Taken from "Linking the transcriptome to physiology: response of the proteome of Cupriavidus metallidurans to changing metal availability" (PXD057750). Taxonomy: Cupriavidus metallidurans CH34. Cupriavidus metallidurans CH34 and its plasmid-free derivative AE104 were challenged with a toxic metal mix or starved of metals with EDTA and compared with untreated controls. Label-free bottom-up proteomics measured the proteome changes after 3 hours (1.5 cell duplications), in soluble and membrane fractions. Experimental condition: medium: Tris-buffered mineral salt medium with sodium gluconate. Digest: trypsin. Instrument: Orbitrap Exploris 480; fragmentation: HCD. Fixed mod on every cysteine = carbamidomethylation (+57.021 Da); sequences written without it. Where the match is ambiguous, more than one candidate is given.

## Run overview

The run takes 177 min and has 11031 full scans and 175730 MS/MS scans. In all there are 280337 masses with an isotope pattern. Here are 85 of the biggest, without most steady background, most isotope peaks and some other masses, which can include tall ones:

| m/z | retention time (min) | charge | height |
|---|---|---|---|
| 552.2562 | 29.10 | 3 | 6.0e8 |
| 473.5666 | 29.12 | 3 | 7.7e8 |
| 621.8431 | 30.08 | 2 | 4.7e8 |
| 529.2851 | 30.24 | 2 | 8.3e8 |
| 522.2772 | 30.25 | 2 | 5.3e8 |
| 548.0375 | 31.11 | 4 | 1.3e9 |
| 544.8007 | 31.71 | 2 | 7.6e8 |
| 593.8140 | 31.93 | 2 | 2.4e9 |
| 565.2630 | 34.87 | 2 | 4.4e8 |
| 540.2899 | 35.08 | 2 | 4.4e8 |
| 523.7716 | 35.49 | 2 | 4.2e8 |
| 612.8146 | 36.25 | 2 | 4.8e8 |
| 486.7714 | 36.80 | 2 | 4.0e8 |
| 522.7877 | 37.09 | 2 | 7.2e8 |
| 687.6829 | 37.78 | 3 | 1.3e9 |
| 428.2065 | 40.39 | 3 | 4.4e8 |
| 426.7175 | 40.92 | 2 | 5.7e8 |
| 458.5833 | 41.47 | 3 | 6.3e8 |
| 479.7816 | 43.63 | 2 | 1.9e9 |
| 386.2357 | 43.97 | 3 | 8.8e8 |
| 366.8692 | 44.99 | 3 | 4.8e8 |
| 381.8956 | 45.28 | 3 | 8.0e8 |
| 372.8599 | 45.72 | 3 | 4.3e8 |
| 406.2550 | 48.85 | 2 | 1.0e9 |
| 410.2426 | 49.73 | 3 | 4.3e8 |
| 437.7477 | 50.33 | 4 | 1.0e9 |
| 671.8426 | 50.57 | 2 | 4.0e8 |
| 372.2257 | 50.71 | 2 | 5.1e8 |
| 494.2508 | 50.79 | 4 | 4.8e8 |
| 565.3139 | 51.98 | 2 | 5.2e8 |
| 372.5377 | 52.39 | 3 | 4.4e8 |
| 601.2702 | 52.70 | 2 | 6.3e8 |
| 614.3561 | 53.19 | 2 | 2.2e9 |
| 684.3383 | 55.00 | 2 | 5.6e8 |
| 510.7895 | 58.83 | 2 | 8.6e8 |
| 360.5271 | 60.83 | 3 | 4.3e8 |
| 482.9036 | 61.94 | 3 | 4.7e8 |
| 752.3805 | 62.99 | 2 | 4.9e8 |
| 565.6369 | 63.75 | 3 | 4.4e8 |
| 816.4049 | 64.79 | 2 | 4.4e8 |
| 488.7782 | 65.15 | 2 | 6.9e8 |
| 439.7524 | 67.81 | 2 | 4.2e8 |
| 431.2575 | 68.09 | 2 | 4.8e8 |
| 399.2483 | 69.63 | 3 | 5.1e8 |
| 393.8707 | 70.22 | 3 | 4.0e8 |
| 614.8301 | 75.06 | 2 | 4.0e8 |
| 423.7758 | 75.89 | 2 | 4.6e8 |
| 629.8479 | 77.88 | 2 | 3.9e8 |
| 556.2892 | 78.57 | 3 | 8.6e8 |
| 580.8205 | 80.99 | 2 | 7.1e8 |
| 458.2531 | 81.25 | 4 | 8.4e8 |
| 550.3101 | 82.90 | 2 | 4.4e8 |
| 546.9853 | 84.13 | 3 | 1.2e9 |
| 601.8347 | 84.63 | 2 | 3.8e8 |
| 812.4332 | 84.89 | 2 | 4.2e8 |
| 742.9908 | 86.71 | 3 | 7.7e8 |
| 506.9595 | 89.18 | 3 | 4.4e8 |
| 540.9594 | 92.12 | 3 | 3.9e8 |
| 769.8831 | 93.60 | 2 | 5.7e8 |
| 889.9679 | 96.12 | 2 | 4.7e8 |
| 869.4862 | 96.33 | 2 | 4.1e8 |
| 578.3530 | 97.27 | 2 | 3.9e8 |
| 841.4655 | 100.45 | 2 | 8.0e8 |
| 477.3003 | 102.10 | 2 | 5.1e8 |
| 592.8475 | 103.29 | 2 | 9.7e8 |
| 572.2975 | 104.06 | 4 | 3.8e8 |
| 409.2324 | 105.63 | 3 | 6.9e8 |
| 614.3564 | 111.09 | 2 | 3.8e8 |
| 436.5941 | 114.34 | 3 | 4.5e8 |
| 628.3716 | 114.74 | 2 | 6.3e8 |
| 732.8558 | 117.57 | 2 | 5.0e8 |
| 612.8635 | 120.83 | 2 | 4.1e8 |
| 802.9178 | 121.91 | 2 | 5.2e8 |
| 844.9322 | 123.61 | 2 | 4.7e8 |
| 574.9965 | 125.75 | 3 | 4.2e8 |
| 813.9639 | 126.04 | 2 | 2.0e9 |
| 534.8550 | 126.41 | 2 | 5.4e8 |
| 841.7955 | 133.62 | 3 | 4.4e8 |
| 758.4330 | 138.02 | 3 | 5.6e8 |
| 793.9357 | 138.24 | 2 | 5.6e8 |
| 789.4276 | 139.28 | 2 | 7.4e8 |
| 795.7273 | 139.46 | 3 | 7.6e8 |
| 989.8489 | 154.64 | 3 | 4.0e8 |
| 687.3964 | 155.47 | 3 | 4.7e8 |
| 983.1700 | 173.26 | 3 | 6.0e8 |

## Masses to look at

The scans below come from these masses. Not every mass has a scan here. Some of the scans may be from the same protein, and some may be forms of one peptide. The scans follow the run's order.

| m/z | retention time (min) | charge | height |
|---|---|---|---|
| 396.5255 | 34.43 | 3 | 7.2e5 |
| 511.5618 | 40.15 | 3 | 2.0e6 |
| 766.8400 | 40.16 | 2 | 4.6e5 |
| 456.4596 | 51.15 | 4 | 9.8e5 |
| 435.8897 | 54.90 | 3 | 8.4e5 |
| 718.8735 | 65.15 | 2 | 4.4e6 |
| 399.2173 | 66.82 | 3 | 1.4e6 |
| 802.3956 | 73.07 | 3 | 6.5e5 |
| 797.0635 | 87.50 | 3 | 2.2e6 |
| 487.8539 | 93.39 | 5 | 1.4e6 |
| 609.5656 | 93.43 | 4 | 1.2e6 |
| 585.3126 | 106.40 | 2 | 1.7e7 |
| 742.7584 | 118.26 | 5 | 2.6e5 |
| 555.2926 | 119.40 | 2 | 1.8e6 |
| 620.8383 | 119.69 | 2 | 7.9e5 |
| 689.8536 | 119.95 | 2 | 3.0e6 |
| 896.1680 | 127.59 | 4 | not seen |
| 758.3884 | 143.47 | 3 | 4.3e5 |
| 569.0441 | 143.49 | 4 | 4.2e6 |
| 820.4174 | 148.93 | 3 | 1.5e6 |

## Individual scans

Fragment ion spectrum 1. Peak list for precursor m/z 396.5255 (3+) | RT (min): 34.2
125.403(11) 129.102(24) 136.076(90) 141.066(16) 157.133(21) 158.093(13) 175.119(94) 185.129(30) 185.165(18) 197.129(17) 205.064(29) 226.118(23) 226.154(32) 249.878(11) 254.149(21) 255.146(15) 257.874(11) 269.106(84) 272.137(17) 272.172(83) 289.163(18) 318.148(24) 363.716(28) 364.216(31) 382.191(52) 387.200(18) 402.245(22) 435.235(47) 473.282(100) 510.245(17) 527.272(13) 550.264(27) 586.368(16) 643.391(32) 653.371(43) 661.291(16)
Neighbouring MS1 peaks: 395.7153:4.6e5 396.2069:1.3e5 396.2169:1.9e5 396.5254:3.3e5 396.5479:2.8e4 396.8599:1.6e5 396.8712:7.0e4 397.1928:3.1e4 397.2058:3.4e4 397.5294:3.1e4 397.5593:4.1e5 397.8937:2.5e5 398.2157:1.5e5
Sequence: MHIAGQDYPR [99%]
Protein: Homoserine kinase (thrB, Q1LK22)
Fragment matches:
136.08 Imm-Y
157.13 internal-IA-CO
158.09 y1-NH3
175.12 y1
185.13 internal-IA
255.15 y2-NH3
269.11 b2
272.17 y2
382.19 b3
435.24 y3
510.25 b5
550.26 y4
661.29 y5-NH3
Another precursor seems to contribute: M[Oxidation]GIALNR, charge 2, m/z 395.72; its peaks: b2 205.06, y2 289.16, b3 318.15, y3 402.25, y4 473.28, y5 586.37, y6 643.39

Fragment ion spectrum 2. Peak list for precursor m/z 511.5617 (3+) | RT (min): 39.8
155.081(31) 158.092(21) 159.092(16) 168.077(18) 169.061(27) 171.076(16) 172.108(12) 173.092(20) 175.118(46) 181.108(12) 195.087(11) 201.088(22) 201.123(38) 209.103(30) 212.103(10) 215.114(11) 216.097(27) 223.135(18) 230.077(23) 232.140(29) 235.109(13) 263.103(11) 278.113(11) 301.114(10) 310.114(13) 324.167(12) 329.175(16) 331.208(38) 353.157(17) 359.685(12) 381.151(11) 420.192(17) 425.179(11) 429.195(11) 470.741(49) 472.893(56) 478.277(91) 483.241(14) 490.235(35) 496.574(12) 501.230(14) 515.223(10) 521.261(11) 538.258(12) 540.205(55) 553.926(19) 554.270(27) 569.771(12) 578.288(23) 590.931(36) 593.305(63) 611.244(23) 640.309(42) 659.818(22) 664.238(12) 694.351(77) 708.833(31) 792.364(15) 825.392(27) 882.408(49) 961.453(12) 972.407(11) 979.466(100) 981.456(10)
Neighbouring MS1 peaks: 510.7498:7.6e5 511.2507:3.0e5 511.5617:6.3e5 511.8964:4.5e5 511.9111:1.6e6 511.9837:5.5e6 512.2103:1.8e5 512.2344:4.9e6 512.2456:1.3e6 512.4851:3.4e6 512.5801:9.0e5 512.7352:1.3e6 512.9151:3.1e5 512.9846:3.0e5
Sequence: DNALFDTDSAGNHR [90%]
Protein: Homoserine kinase (thrB, Q1LK22)
Fragment matches:
158.09 y1-NH3
175.12 y1
230.08 b2
301.11 b3
420.19 y8-H2O++
429.20 y8++
483.24 y4
972.41 y9
Another precursor seems to contribute: QGAEGDAHGDKPGMTDFVGR, charge 4, m/z 511.98; its peaks: y2 232.14, y3 331.21, y4 478.28, y5 593.31, y6 694.35, y7 825.39, y8 882.41, y9 979.47

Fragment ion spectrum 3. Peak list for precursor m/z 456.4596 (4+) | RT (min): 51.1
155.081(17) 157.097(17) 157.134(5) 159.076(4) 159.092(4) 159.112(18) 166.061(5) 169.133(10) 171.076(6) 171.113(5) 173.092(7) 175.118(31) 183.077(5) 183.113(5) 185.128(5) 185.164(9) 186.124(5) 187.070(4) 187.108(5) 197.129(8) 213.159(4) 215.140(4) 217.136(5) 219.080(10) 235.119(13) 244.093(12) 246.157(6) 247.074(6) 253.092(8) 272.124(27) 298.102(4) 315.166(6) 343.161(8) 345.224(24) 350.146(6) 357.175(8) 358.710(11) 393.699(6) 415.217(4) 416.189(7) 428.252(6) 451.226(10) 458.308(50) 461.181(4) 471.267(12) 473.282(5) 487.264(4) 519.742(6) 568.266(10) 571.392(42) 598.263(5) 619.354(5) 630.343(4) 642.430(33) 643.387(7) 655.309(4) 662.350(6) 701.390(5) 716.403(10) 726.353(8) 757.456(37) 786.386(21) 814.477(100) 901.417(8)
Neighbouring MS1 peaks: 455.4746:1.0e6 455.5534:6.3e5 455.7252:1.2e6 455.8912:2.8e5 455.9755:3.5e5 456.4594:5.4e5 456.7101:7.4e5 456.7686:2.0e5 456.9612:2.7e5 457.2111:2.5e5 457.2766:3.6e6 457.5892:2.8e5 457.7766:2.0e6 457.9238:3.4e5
Sequence: EADMLQPHDPTHFER [90%]
Protein: Homoserine kinase (thrB, Q1LK22)
Fragment matches:
173.09 a2
175.12 y1
183.08 b2-H2O
298.10 b3-H2O
393.70 y6++
451.23 y3
519.74 y8++
568.27 y9++
786.39 y6
901.42 y7
Another precursor seems to contribute: VGDALIVAR, charge 2, m/z 457.28; its peaks: b2 157.10, y2 246.16, b3 272.12, b4 343.16, y3 345.22, y4 458.31, y5 571.39, y6 642.43, y7 757.46, y8 814.48

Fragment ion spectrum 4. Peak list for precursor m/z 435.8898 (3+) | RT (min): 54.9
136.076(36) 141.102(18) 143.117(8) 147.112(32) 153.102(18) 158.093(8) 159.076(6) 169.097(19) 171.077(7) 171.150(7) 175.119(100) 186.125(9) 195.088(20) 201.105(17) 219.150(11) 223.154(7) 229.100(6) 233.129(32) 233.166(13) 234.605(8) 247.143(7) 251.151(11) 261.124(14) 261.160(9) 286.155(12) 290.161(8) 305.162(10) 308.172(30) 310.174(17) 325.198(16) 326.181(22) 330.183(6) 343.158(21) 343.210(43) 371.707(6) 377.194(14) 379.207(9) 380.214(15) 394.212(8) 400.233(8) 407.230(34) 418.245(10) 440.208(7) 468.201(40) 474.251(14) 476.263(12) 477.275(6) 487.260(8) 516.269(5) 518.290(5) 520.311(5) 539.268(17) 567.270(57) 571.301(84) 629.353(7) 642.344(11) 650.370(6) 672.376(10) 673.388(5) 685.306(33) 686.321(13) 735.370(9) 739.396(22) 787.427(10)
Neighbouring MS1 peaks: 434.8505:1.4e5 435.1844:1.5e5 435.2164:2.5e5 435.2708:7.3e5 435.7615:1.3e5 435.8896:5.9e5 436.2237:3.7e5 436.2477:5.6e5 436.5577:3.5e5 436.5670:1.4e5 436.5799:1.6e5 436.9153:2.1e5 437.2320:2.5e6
Sequence: HGICVPAPMPAR [99%]
Protein: Homoserine kinase (thrB, Q1LK22)
Fragment matches:
141.10 internal-PA-CO
158.09 y1-NH3
169.10 internal-PA
175.12 y1
195.09 b2
201.11 internal-PM-CO
229.10 internal-PM
234.61 b4++
286.16 y5++
290.16 b3-H2O
308.17 b3
325.20 y3-H2O
326.18 y3-NH3
343.21 y3
440.21 a4
468.20 b4
474.25 y4
567.27 b5
571.30 y5
642.34 y6
735.37 b7
739.40 y7

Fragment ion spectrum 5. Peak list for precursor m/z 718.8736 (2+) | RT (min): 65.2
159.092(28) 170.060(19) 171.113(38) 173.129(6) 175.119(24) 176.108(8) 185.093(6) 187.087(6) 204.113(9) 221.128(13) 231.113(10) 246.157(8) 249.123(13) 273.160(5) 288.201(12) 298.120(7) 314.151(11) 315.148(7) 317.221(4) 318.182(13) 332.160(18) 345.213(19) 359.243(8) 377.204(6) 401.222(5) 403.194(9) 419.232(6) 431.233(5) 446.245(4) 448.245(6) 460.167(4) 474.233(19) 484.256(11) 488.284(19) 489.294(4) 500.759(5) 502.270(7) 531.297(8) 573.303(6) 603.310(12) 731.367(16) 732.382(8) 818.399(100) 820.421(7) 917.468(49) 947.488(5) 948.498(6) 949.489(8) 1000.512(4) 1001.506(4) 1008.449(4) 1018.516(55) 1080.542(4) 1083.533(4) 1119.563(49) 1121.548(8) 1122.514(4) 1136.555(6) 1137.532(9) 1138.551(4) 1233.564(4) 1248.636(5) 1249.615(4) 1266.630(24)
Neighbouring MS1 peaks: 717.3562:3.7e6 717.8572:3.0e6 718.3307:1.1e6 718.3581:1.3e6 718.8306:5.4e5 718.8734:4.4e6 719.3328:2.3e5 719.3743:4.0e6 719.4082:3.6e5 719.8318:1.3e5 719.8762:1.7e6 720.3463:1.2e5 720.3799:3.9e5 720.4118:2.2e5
Sequence: AVFTTVSQDEIAR [99%]
Protein: Homoserine kinase (thrB, Q1LK22)
Fragment matches:
171.11 b2
175.12 y1
221.13 internal-FT-CO
231.11 internal-FT-H2O
246.16 y2
249.12 internal-FT
318.18 b3
359.24 y3
401.22 b4-H2O
419.23 b4
460.17 internal-SQDE
488.28 y4
500.76 y9-H2O++
502.27 b5-H2O
603.31 y5
731.37 y6
818.40 y7
917.47 y8
1000.51 y9-H2O
1001.51 y9-H2O isotope
1018.52 y9
1119.56 y10
1249.62 y11-NH3
1266.63 y11

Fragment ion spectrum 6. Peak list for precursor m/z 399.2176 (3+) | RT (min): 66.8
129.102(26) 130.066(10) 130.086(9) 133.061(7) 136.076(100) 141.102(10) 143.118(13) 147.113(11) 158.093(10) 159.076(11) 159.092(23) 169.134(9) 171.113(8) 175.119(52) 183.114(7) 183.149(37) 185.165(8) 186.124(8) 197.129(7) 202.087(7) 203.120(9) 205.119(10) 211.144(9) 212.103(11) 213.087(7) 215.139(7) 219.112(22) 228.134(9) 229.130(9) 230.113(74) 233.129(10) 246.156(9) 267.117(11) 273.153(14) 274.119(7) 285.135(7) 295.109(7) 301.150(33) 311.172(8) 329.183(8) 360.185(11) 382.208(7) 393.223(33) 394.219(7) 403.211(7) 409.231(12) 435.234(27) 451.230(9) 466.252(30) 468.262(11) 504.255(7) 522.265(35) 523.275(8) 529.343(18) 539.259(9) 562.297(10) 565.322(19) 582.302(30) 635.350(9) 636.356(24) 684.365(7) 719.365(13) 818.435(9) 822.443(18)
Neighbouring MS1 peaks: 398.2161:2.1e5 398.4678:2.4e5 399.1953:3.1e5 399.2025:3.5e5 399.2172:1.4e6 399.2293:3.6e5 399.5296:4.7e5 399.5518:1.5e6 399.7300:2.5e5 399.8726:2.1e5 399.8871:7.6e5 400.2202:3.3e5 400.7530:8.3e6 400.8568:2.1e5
Sequence: YPIWAVGPHR [99%]
Protein: Transcriptional regulator, LysR-family (Rmet_1795, Q1LMF2)
Fragment matches:
136.08 Imm-Y
158.09 y1-NH3
159.09 Imm-W
175.12 y1
205.12 y3++
228.13 internal-AVG
233.13 a2
403.21 y7-NH3++
409.23 y3
466.25 y4
468.26 y8++
565.32 y5
636.36 y6
822.44 y7

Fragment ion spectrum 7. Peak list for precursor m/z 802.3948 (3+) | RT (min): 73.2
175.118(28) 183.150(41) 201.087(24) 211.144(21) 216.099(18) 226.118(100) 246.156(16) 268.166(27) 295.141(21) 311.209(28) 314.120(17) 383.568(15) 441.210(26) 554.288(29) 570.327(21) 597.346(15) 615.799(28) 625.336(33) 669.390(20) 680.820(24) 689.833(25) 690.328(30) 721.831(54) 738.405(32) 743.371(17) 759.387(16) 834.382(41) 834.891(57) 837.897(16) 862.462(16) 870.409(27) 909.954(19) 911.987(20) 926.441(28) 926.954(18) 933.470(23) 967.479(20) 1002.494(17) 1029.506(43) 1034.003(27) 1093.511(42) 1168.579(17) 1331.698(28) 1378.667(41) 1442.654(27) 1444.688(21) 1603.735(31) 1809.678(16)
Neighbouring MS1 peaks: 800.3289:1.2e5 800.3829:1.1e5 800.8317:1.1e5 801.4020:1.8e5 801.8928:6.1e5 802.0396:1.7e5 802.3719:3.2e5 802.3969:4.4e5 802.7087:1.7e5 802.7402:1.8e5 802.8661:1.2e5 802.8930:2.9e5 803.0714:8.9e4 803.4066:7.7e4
Sequence: LPGASQLAPQPDHCAEVGAM[Oxidation]LAR [99%]
Protein: Homoserine kinase (thrB, Q1LK22)
Fragment matches:
175.12 y1
183.15 a2
211.14 b2
216.10 internal-GAS
226.12 internal-PGA
246.16 y2
268.17 b3
441.21 internal-PGASQ
554.29 b6
615.80 y11++
689.83 y13-CH4SO++
690.33 y13-CH4SO++ isotope
721.83 y13++
738.41 b8
834.38 y15++
834.89 y15++ isotope
862.46 y8
926.44 y17++
933.47 y9
1029.51 y10-CH4SO
1034.00 y19++
1093.51 y10
1442.65 y13

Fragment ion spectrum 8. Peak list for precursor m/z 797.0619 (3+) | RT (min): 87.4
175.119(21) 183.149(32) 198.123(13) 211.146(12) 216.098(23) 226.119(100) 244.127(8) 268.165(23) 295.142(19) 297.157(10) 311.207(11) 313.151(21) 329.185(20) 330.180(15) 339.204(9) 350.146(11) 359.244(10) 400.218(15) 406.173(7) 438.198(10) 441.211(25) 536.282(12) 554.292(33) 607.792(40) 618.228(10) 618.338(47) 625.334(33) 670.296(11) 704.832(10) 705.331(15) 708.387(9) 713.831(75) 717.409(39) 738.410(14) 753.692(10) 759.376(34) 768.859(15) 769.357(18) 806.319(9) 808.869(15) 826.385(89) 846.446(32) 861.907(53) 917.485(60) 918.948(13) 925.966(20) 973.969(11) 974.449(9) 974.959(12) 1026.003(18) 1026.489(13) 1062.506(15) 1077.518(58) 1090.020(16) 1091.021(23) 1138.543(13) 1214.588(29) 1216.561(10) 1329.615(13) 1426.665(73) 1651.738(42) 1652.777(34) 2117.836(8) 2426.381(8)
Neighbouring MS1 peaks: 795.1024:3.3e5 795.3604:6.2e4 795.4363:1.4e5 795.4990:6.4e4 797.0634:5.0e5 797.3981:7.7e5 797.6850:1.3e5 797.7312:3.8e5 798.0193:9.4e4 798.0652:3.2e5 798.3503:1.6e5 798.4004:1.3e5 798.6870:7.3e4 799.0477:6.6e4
Relative to scan 7, this peptide measures about 16.00 Da lighter. Recurring here: scan 7's b2, b3, b6, b8 and y1. Shifted by that mass, divided by the ion's charge: that scan's y8 to 846.45, y9 to 917.49, y10 to 1077.52, y11++ to 607.79, y13 to 1426.67.
Sequence: LPGASQLAPQPDHCAEVGAMLAR [99%]
Protein: Homoserine kinase (thrB, Q1LK22)
Fragment matches:
175.12 y1
183.15 a2
198.12 internal-PQ-CO
211.15 b2
216.10 internal-SQ
226.12 internal-PQ
268.17 b3
297.16 internal-APQ
311.21 a4
313.15 internal-PGAS
339.20 b4
350.15 internal-PDH
359.24 y3
400.22 internal-ASQL
438.20 internal-PQPD
441.21 internal-PGASQ
536.28 b6-H2O
554.29 b6
607.79 y11++
618.34 y6
704.83 y13-H2O++
705.33 y13-NH3++
713.83 y13++
717.41 y7
738.41 b8
768.86 y14-H2O++
769.36 y14-NH3++
826.39 y15++
846.45 y8
861.91 y16++
917.49 y9
973.97 y18-NH3++
1026.00 y19++
1077.52 y10
1090.02 y21++
1138.54 y22++
1214.59 y11
1329.62 y12
1426.67 y13
1651.74 y15

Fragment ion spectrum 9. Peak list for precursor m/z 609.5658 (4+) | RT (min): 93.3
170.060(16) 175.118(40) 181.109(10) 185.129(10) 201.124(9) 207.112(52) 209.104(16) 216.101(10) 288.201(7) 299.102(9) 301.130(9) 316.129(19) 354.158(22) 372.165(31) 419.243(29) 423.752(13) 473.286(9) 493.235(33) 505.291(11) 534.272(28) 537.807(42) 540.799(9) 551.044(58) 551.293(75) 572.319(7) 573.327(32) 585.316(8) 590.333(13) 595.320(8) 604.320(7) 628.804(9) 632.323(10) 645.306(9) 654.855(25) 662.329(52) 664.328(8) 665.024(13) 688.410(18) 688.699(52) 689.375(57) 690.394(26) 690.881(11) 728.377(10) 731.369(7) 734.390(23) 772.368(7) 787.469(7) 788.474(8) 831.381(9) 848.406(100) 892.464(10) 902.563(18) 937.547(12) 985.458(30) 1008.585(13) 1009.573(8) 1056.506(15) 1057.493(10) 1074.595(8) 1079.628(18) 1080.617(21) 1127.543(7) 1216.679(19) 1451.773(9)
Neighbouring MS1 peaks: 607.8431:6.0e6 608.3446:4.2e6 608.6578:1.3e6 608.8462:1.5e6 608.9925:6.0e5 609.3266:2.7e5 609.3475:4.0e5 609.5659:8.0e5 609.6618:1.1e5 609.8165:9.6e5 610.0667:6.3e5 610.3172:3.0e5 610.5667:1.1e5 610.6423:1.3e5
Sequence: AYHAVRPLTAVEAAHWQDMLR [99%]
Protein: Homoserine kinase (thrB, Q1LK22)
Fragment matches:
175.12 y1
181.11 internal-HA-CO
207.11 a2
209.10 internal-HA
288.20 y2
301.13 internal-YH
354.16 b3-H2O
372.17 b3
419.24 y3
493.24 y7++
505.29 b9++
534.27 y4
540.80 b10++
551.04 y19++++
551.29 y19++++ isotope
590.33 b11++
628.80 y10++
645.31 y5-NH3
654.86 b12++
662.33 y5
665.02 y17+++
688.70 y18+++
734.39 y19+++
831.38 y6-NH3
848.41 y6
985.46 y7
1009.57 b9
1056.51 y8
1127.54 y9

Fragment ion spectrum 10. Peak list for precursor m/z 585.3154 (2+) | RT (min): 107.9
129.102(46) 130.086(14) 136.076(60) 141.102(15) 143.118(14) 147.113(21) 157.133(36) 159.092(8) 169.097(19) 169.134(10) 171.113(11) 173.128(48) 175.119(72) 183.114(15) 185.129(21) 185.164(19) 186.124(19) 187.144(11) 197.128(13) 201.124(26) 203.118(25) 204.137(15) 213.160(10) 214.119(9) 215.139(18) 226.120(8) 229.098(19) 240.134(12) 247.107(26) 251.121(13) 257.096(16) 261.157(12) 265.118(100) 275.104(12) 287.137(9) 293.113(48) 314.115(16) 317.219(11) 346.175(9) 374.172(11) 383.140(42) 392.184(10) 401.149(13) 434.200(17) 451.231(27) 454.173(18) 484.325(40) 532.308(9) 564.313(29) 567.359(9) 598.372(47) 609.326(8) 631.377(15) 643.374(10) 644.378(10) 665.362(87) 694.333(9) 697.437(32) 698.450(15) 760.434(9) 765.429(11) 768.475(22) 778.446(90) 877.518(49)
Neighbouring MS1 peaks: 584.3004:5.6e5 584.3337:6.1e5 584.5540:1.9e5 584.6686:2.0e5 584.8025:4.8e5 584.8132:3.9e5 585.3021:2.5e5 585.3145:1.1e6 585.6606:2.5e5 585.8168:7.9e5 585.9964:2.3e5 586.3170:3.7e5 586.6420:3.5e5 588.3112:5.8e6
Sequence: EYVLTIFER [99%]
Protein: Homoserine kinase (thrB, Q1LK22)
Fragment matches:
136.08 Imm-Y
175.12 y1
185.16 internal-VL-CO
187.14 internal-LT-CO
197.13 internal-LT-H2O
213.16 internal-VL
215.14 internal-LT
265.12 a2
275.10 b2-H2O
287.14 y2-NH3
293.11 b2
374.17 b3-H2O
392.18 b3
434.20 y3-NH3
451.23 y3
564.31 y4
665.36 y5
760.43 y6-H2O
778.45 y6
877.52 y7

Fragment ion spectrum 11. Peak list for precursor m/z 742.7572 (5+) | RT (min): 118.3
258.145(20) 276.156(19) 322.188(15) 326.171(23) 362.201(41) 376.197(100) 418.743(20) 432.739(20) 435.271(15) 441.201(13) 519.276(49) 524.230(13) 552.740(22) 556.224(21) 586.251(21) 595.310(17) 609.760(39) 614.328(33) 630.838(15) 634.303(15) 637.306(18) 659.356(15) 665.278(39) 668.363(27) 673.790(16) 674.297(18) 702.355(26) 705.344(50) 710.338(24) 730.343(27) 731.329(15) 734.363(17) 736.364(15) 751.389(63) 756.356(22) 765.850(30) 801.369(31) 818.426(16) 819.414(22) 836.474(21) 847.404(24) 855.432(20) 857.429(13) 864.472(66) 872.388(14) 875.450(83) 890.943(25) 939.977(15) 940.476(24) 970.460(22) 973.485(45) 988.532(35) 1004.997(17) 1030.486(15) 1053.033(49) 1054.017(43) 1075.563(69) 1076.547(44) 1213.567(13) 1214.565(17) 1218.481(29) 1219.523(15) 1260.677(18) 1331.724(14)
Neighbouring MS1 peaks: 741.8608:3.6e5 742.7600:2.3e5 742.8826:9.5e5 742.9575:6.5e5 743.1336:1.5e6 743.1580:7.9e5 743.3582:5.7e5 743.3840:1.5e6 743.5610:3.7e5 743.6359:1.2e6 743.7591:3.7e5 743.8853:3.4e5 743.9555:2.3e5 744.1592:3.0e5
Sequence: KLLTEEIAHQTAFFGSGDYAALQGGPCHCDLFR [90%]
Protein: Homoserine kinase (thrB, Q1LK22)
Fragment matches:
322.19 y2
435.27 y3
552.74 y8++
609.76 y10++
659.36 b12-H2O++
665.28 y11-NH3++
668.36 b12++
673.79 y11++
674.30 y11++ isotope
765.85 y13++
801.37 y14++
973.49 b18++

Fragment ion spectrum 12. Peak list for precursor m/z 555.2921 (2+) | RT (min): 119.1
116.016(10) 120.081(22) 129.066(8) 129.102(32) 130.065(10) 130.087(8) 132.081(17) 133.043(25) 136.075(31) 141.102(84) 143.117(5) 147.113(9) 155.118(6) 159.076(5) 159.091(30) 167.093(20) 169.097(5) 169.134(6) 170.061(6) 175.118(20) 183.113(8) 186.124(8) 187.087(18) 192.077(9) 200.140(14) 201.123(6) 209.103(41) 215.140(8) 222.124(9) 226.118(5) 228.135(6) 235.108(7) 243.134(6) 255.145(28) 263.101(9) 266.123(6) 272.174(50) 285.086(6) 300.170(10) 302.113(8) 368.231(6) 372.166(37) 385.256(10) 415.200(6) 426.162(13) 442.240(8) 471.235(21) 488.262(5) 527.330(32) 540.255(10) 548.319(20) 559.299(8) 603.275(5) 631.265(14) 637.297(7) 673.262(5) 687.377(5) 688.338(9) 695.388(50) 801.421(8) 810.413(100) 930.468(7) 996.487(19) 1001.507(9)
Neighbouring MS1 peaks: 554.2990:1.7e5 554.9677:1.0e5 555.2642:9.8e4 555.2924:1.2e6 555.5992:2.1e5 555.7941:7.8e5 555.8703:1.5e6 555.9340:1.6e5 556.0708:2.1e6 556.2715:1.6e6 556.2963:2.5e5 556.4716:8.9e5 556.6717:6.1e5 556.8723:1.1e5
Sequence: LWDFYLPR [99%]
Protein: Homoserine kinase (thrB, Q1LK22)
Fragment matches:
120.08 Imm-F
136.08 Imm-Y
159.09 Imm-W
175.12 y1
255.15 y2-NH3
272.17 y2
300.17 b2
368.23 y3-NH3
385.26 y3
415.20 b3
548.32 y4
695.39 y5
810.41 y6
996.49 y7

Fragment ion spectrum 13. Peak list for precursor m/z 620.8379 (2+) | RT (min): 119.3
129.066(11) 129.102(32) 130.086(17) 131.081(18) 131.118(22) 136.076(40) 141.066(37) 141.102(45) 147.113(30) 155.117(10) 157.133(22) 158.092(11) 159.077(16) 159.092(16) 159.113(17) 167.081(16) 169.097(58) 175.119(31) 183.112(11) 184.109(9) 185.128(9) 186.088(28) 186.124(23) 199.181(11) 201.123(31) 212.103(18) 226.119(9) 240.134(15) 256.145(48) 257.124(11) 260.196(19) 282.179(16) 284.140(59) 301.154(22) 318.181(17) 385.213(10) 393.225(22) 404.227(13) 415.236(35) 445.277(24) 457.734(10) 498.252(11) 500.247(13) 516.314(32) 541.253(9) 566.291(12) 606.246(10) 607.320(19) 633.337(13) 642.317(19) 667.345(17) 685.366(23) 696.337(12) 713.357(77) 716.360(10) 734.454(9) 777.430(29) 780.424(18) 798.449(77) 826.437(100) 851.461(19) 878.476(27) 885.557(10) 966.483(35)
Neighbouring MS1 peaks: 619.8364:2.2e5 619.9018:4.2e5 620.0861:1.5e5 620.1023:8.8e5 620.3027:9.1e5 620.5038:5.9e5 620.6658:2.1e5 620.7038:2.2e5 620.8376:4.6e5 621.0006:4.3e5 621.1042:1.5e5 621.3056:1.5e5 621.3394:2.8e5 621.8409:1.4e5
Sequence: RIDDAAALPWI [99%]
Protein: Homoserine kinase (thrB, Q1LK22)
Fragment matches:
159.09 Imm-W
318.18 y2
385.21 b3
415.24 y3
500.25 b4
642.32 b6
685.37 a7
696.34 b7-NH3
713.36 b7
798.45 a8
826.44 b8

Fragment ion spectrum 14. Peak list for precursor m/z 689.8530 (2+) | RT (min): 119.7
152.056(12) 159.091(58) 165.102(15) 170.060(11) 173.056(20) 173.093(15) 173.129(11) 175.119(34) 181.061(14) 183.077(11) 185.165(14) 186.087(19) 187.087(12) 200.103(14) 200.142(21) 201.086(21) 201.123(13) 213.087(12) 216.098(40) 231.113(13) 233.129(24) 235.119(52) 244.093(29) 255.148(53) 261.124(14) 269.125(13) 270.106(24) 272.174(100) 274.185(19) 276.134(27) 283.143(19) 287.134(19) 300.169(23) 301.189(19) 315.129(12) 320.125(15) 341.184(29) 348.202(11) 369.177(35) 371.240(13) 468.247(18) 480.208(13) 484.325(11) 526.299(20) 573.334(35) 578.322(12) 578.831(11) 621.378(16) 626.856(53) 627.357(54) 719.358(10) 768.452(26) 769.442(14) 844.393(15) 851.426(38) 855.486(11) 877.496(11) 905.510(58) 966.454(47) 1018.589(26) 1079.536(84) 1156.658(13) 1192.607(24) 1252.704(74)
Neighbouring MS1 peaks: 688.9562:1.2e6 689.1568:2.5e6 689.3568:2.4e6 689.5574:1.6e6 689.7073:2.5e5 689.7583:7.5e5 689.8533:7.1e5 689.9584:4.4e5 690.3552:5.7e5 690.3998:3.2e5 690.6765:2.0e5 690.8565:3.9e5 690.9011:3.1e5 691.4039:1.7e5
Sequence: WLLDYDLGEVR [99%]
Protein: Homoserine kinase (thrB, Q1LK22)
Fragment matches:
159.09 Imm-W
175.12 y1
272.17 a2
274.19 y2
300.17 b2
573.33 y5
851.43 y7
966.45 y8
1079.54 y9
1192.61 y10

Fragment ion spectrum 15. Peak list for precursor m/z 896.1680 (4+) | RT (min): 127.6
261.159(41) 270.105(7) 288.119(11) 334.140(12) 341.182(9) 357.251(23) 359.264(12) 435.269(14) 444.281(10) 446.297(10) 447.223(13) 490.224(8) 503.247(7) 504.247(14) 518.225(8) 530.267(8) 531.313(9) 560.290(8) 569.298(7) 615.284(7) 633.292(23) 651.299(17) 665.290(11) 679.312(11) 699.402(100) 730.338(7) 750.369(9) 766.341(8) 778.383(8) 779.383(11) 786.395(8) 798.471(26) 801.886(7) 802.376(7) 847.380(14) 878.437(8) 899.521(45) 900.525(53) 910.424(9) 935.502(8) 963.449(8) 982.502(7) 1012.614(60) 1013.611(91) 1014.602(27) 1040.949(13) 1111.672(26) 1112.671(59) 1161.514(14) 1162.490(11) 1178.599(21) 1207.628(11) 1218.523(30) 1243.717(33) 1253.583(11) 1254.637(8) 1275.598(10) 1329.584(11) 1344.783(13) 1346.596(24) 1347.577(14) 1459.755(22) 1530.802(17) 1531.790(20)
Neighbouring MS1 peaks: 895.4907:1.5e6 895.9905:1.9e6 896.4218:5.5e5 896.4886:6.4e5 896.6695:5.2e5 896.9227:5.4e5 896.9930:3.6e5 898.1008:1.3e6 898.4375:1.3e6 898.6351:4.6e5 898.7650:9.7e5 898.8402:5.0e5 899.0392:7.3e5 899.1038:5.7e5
Sequence: LLTEEIAHQTAFFGSGDYAALQGGPCHCDLFR [90%]
Protein: Homoserine kinase (thrB, Q1LK22)
Fragment matches:
435.27 y3
560.29 b10-NH3++
665.29 y11-NH3++
699.40 b6
730.34 y12++
847.38 y6
1040.95 y19++
1161.51 y9
1207.63 b11
1218.52 y10
1329.58 y24-NH3++
1346.60 y11
Another precursor seems to contribute: LFADTMVLTVPASSPIK, charge 2, m/z 895.49; its peaks: b2 261.16, y3 357.25, b6 679.31, b7 778.38, y9 899.52, y10 1012.61, b15 1530.80

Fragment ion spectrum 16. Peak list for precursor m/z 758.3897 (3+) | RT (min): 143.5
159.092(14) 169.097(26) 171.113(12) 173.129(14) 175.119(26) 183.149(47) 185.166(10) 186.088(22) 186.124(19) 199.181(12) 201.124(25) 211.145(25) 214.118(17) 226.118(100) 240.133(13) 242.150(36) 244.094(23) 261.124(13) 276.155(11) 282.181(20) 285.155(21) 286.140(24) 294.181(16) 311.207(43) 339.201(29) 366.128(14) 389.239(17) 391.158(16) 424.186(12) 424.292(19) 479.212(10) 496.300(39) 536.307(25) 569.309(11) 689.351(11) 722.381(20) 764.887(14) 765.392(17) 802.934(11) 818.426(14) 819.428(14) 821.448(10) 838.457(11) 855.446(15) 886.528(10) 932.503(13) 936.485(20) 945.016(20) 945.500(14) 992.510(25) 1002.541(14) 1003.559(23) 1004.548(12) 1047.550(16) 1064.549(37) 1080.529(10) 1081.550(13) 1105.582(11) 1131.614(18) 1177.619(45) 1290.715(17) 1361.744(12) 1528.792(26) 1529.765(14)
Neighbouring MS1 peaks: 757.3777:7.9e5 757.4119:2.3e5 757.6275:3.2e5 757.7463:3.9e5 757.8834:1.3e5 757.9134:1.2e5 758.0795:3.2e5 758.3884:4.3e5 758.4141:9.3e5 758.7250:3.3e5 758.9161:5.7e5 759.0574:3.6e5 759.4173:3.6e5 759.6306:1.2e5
Sequence: LQFDQLPYYLHLMDHLAR [99%]
Protein: Homoserine kinase (thrB, Q1LK22)
Fragment matches:
175.12 y1
242.15 b2
496.30 y4
764.89 y12++
765.39 y12++ isotope
821.45 y13++
855.45 y7
992.51 y8
1080.53 y17++
1105.58 y9
1528.79 y12

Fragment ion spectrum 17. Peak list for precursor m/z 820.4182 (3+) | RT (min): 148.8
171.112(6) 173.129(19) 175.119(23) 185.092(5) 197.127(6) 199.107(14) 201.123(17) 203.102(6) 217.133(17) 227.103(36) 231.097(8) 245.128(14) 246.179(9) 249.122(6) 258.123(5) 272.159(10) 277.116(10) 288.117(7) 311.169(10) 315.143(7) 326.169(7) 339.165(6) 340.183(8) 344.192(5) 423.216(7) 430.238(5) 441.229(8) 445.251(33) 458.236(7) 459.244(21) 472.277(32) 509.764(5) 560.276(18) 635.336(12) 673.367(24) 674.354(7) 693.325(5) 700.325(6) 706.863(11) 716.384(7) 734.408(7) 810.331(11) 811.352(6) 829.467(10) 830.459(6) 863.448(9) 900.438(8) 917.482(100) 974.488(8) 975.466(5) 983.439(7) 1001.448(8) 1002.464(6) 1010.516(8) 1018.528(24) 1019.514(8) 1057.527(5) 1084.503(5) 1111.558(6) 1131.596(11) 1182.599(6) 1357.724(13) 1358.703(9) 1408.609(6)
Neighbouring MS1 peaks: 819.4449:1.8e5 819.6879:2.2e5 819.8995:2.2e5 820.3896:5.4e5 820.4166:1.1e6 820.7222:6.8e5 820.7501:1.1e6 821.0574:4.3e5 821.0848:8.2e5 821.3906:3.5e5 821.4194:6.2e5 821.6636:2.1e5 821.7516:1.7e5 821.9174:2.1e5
Sequence: SLAWWQQTTPEITPFLDAAQR [99%]
Protein: Homoserine kinase (thrB, Q1LK22)
Fragment matches:
171.11 internal-TP-CO
173.13 a2
175.12 y1
185.09 internal-TT-H2O
199.11 internal-TP
201.12 b2
203.10 internal-TT
217.13 internal-PF-CO
227.10 internal-PE
245.13 internal-PF
258.12 internal-AW
272.16 b3
315.14 internal-WQ
340.18 internal-PEI
445.25 y4
458.24 b4
459.24 y8++
509.76 y9++
560.28 y5
673.37 y6
900.44 b7
917.48 y8
1018.53 y9
1084.50 b9-H2O
1131.60 y10
1357.72 y12
Another precursor seems to contribute: TEGVADDELAFEATFEVYPEVK, charge 3, m/z 820.39; its peaks: b2 231.10, y2 246.18, b3 288.12, y4 472.28, y5 635.34, y6 734.41, y7 863.45, y8 1010.52, y9 1111.56, y10 1182.60

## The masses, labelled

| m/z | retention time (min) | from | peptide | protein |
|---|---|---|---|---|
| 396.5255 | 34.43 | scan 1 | MHIAGQDYPR | thrB |
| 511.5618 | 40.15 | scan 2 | DNALFDTDSAGNHR | thrB |
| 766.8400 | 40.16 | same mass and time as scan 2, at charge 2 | DNALFDTDSAGNHR | thrB |
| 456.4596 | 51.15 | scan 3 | EADMLQPHDPTHFER | thrB |
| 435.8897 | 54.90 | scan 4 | HGICVPAPMPAR | thrB |
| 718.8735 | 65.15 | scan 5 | AVFTTVSQDEIAR | thrB |
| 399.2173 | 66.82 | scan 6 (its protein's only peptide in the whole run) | YPIWAVGPHR | Transcriptional regulator, LysR-family (Q1LMF2) (rests on one peptide) |
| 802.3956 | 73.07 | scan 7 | LPGASQLAPQPDHCAEVGAM[Oxidation]LAR | thrB |
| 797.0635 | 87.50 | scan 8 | LPGASQLAPQPDHCAEVGAMLAR | thrB |
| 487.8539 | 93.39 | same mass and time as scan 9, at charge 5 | AYHAVRPLTAVEAAHWQDMLR | thrB |
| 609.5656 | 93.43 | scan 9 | AYHAVRPLTAVEAAHWQDMLR | thrB |
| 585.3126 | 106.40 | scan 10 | EYVLTIFER | thrB |
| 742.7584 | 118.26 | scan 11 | KLLTEEIAHQTAFFGSGDYAALQGGPCHCDLFR | thrB |
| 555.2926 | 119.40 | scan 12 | LWDFYLPR | thrB |
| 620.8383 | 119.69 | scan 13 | RIDDAAALPWI | thrB |
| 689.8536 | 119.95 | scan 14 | WLLDYDLGEVR | thrB |
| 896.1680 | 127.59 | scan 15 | LLTEEIAHQTAFFGSGDYAALQGGPCHCDLFR | thrB |
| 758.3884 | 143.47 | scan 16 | LQFDQLPYYLHLMDHLAR | thrB |
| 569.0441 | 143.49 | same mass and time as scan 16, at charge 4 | LQFDQLPYYLHLMDHLAR | thrB |
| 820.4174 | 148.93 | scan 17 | SLAWWQQTTPEITPFLDAAQR | thrB |

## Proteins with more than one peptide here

- Scans 1, 2, 3, 4, 5, 7, 8, 9, 10, 11, 12, 13, 14, 15, 16 and 17: 15 peptides of Homoserine kinase (thrB, Q1LK22). These scans cover residues 2-25, 51-89, 108-140, 147-214, 260-280, 291-313 and 318-328 of its 328 residues.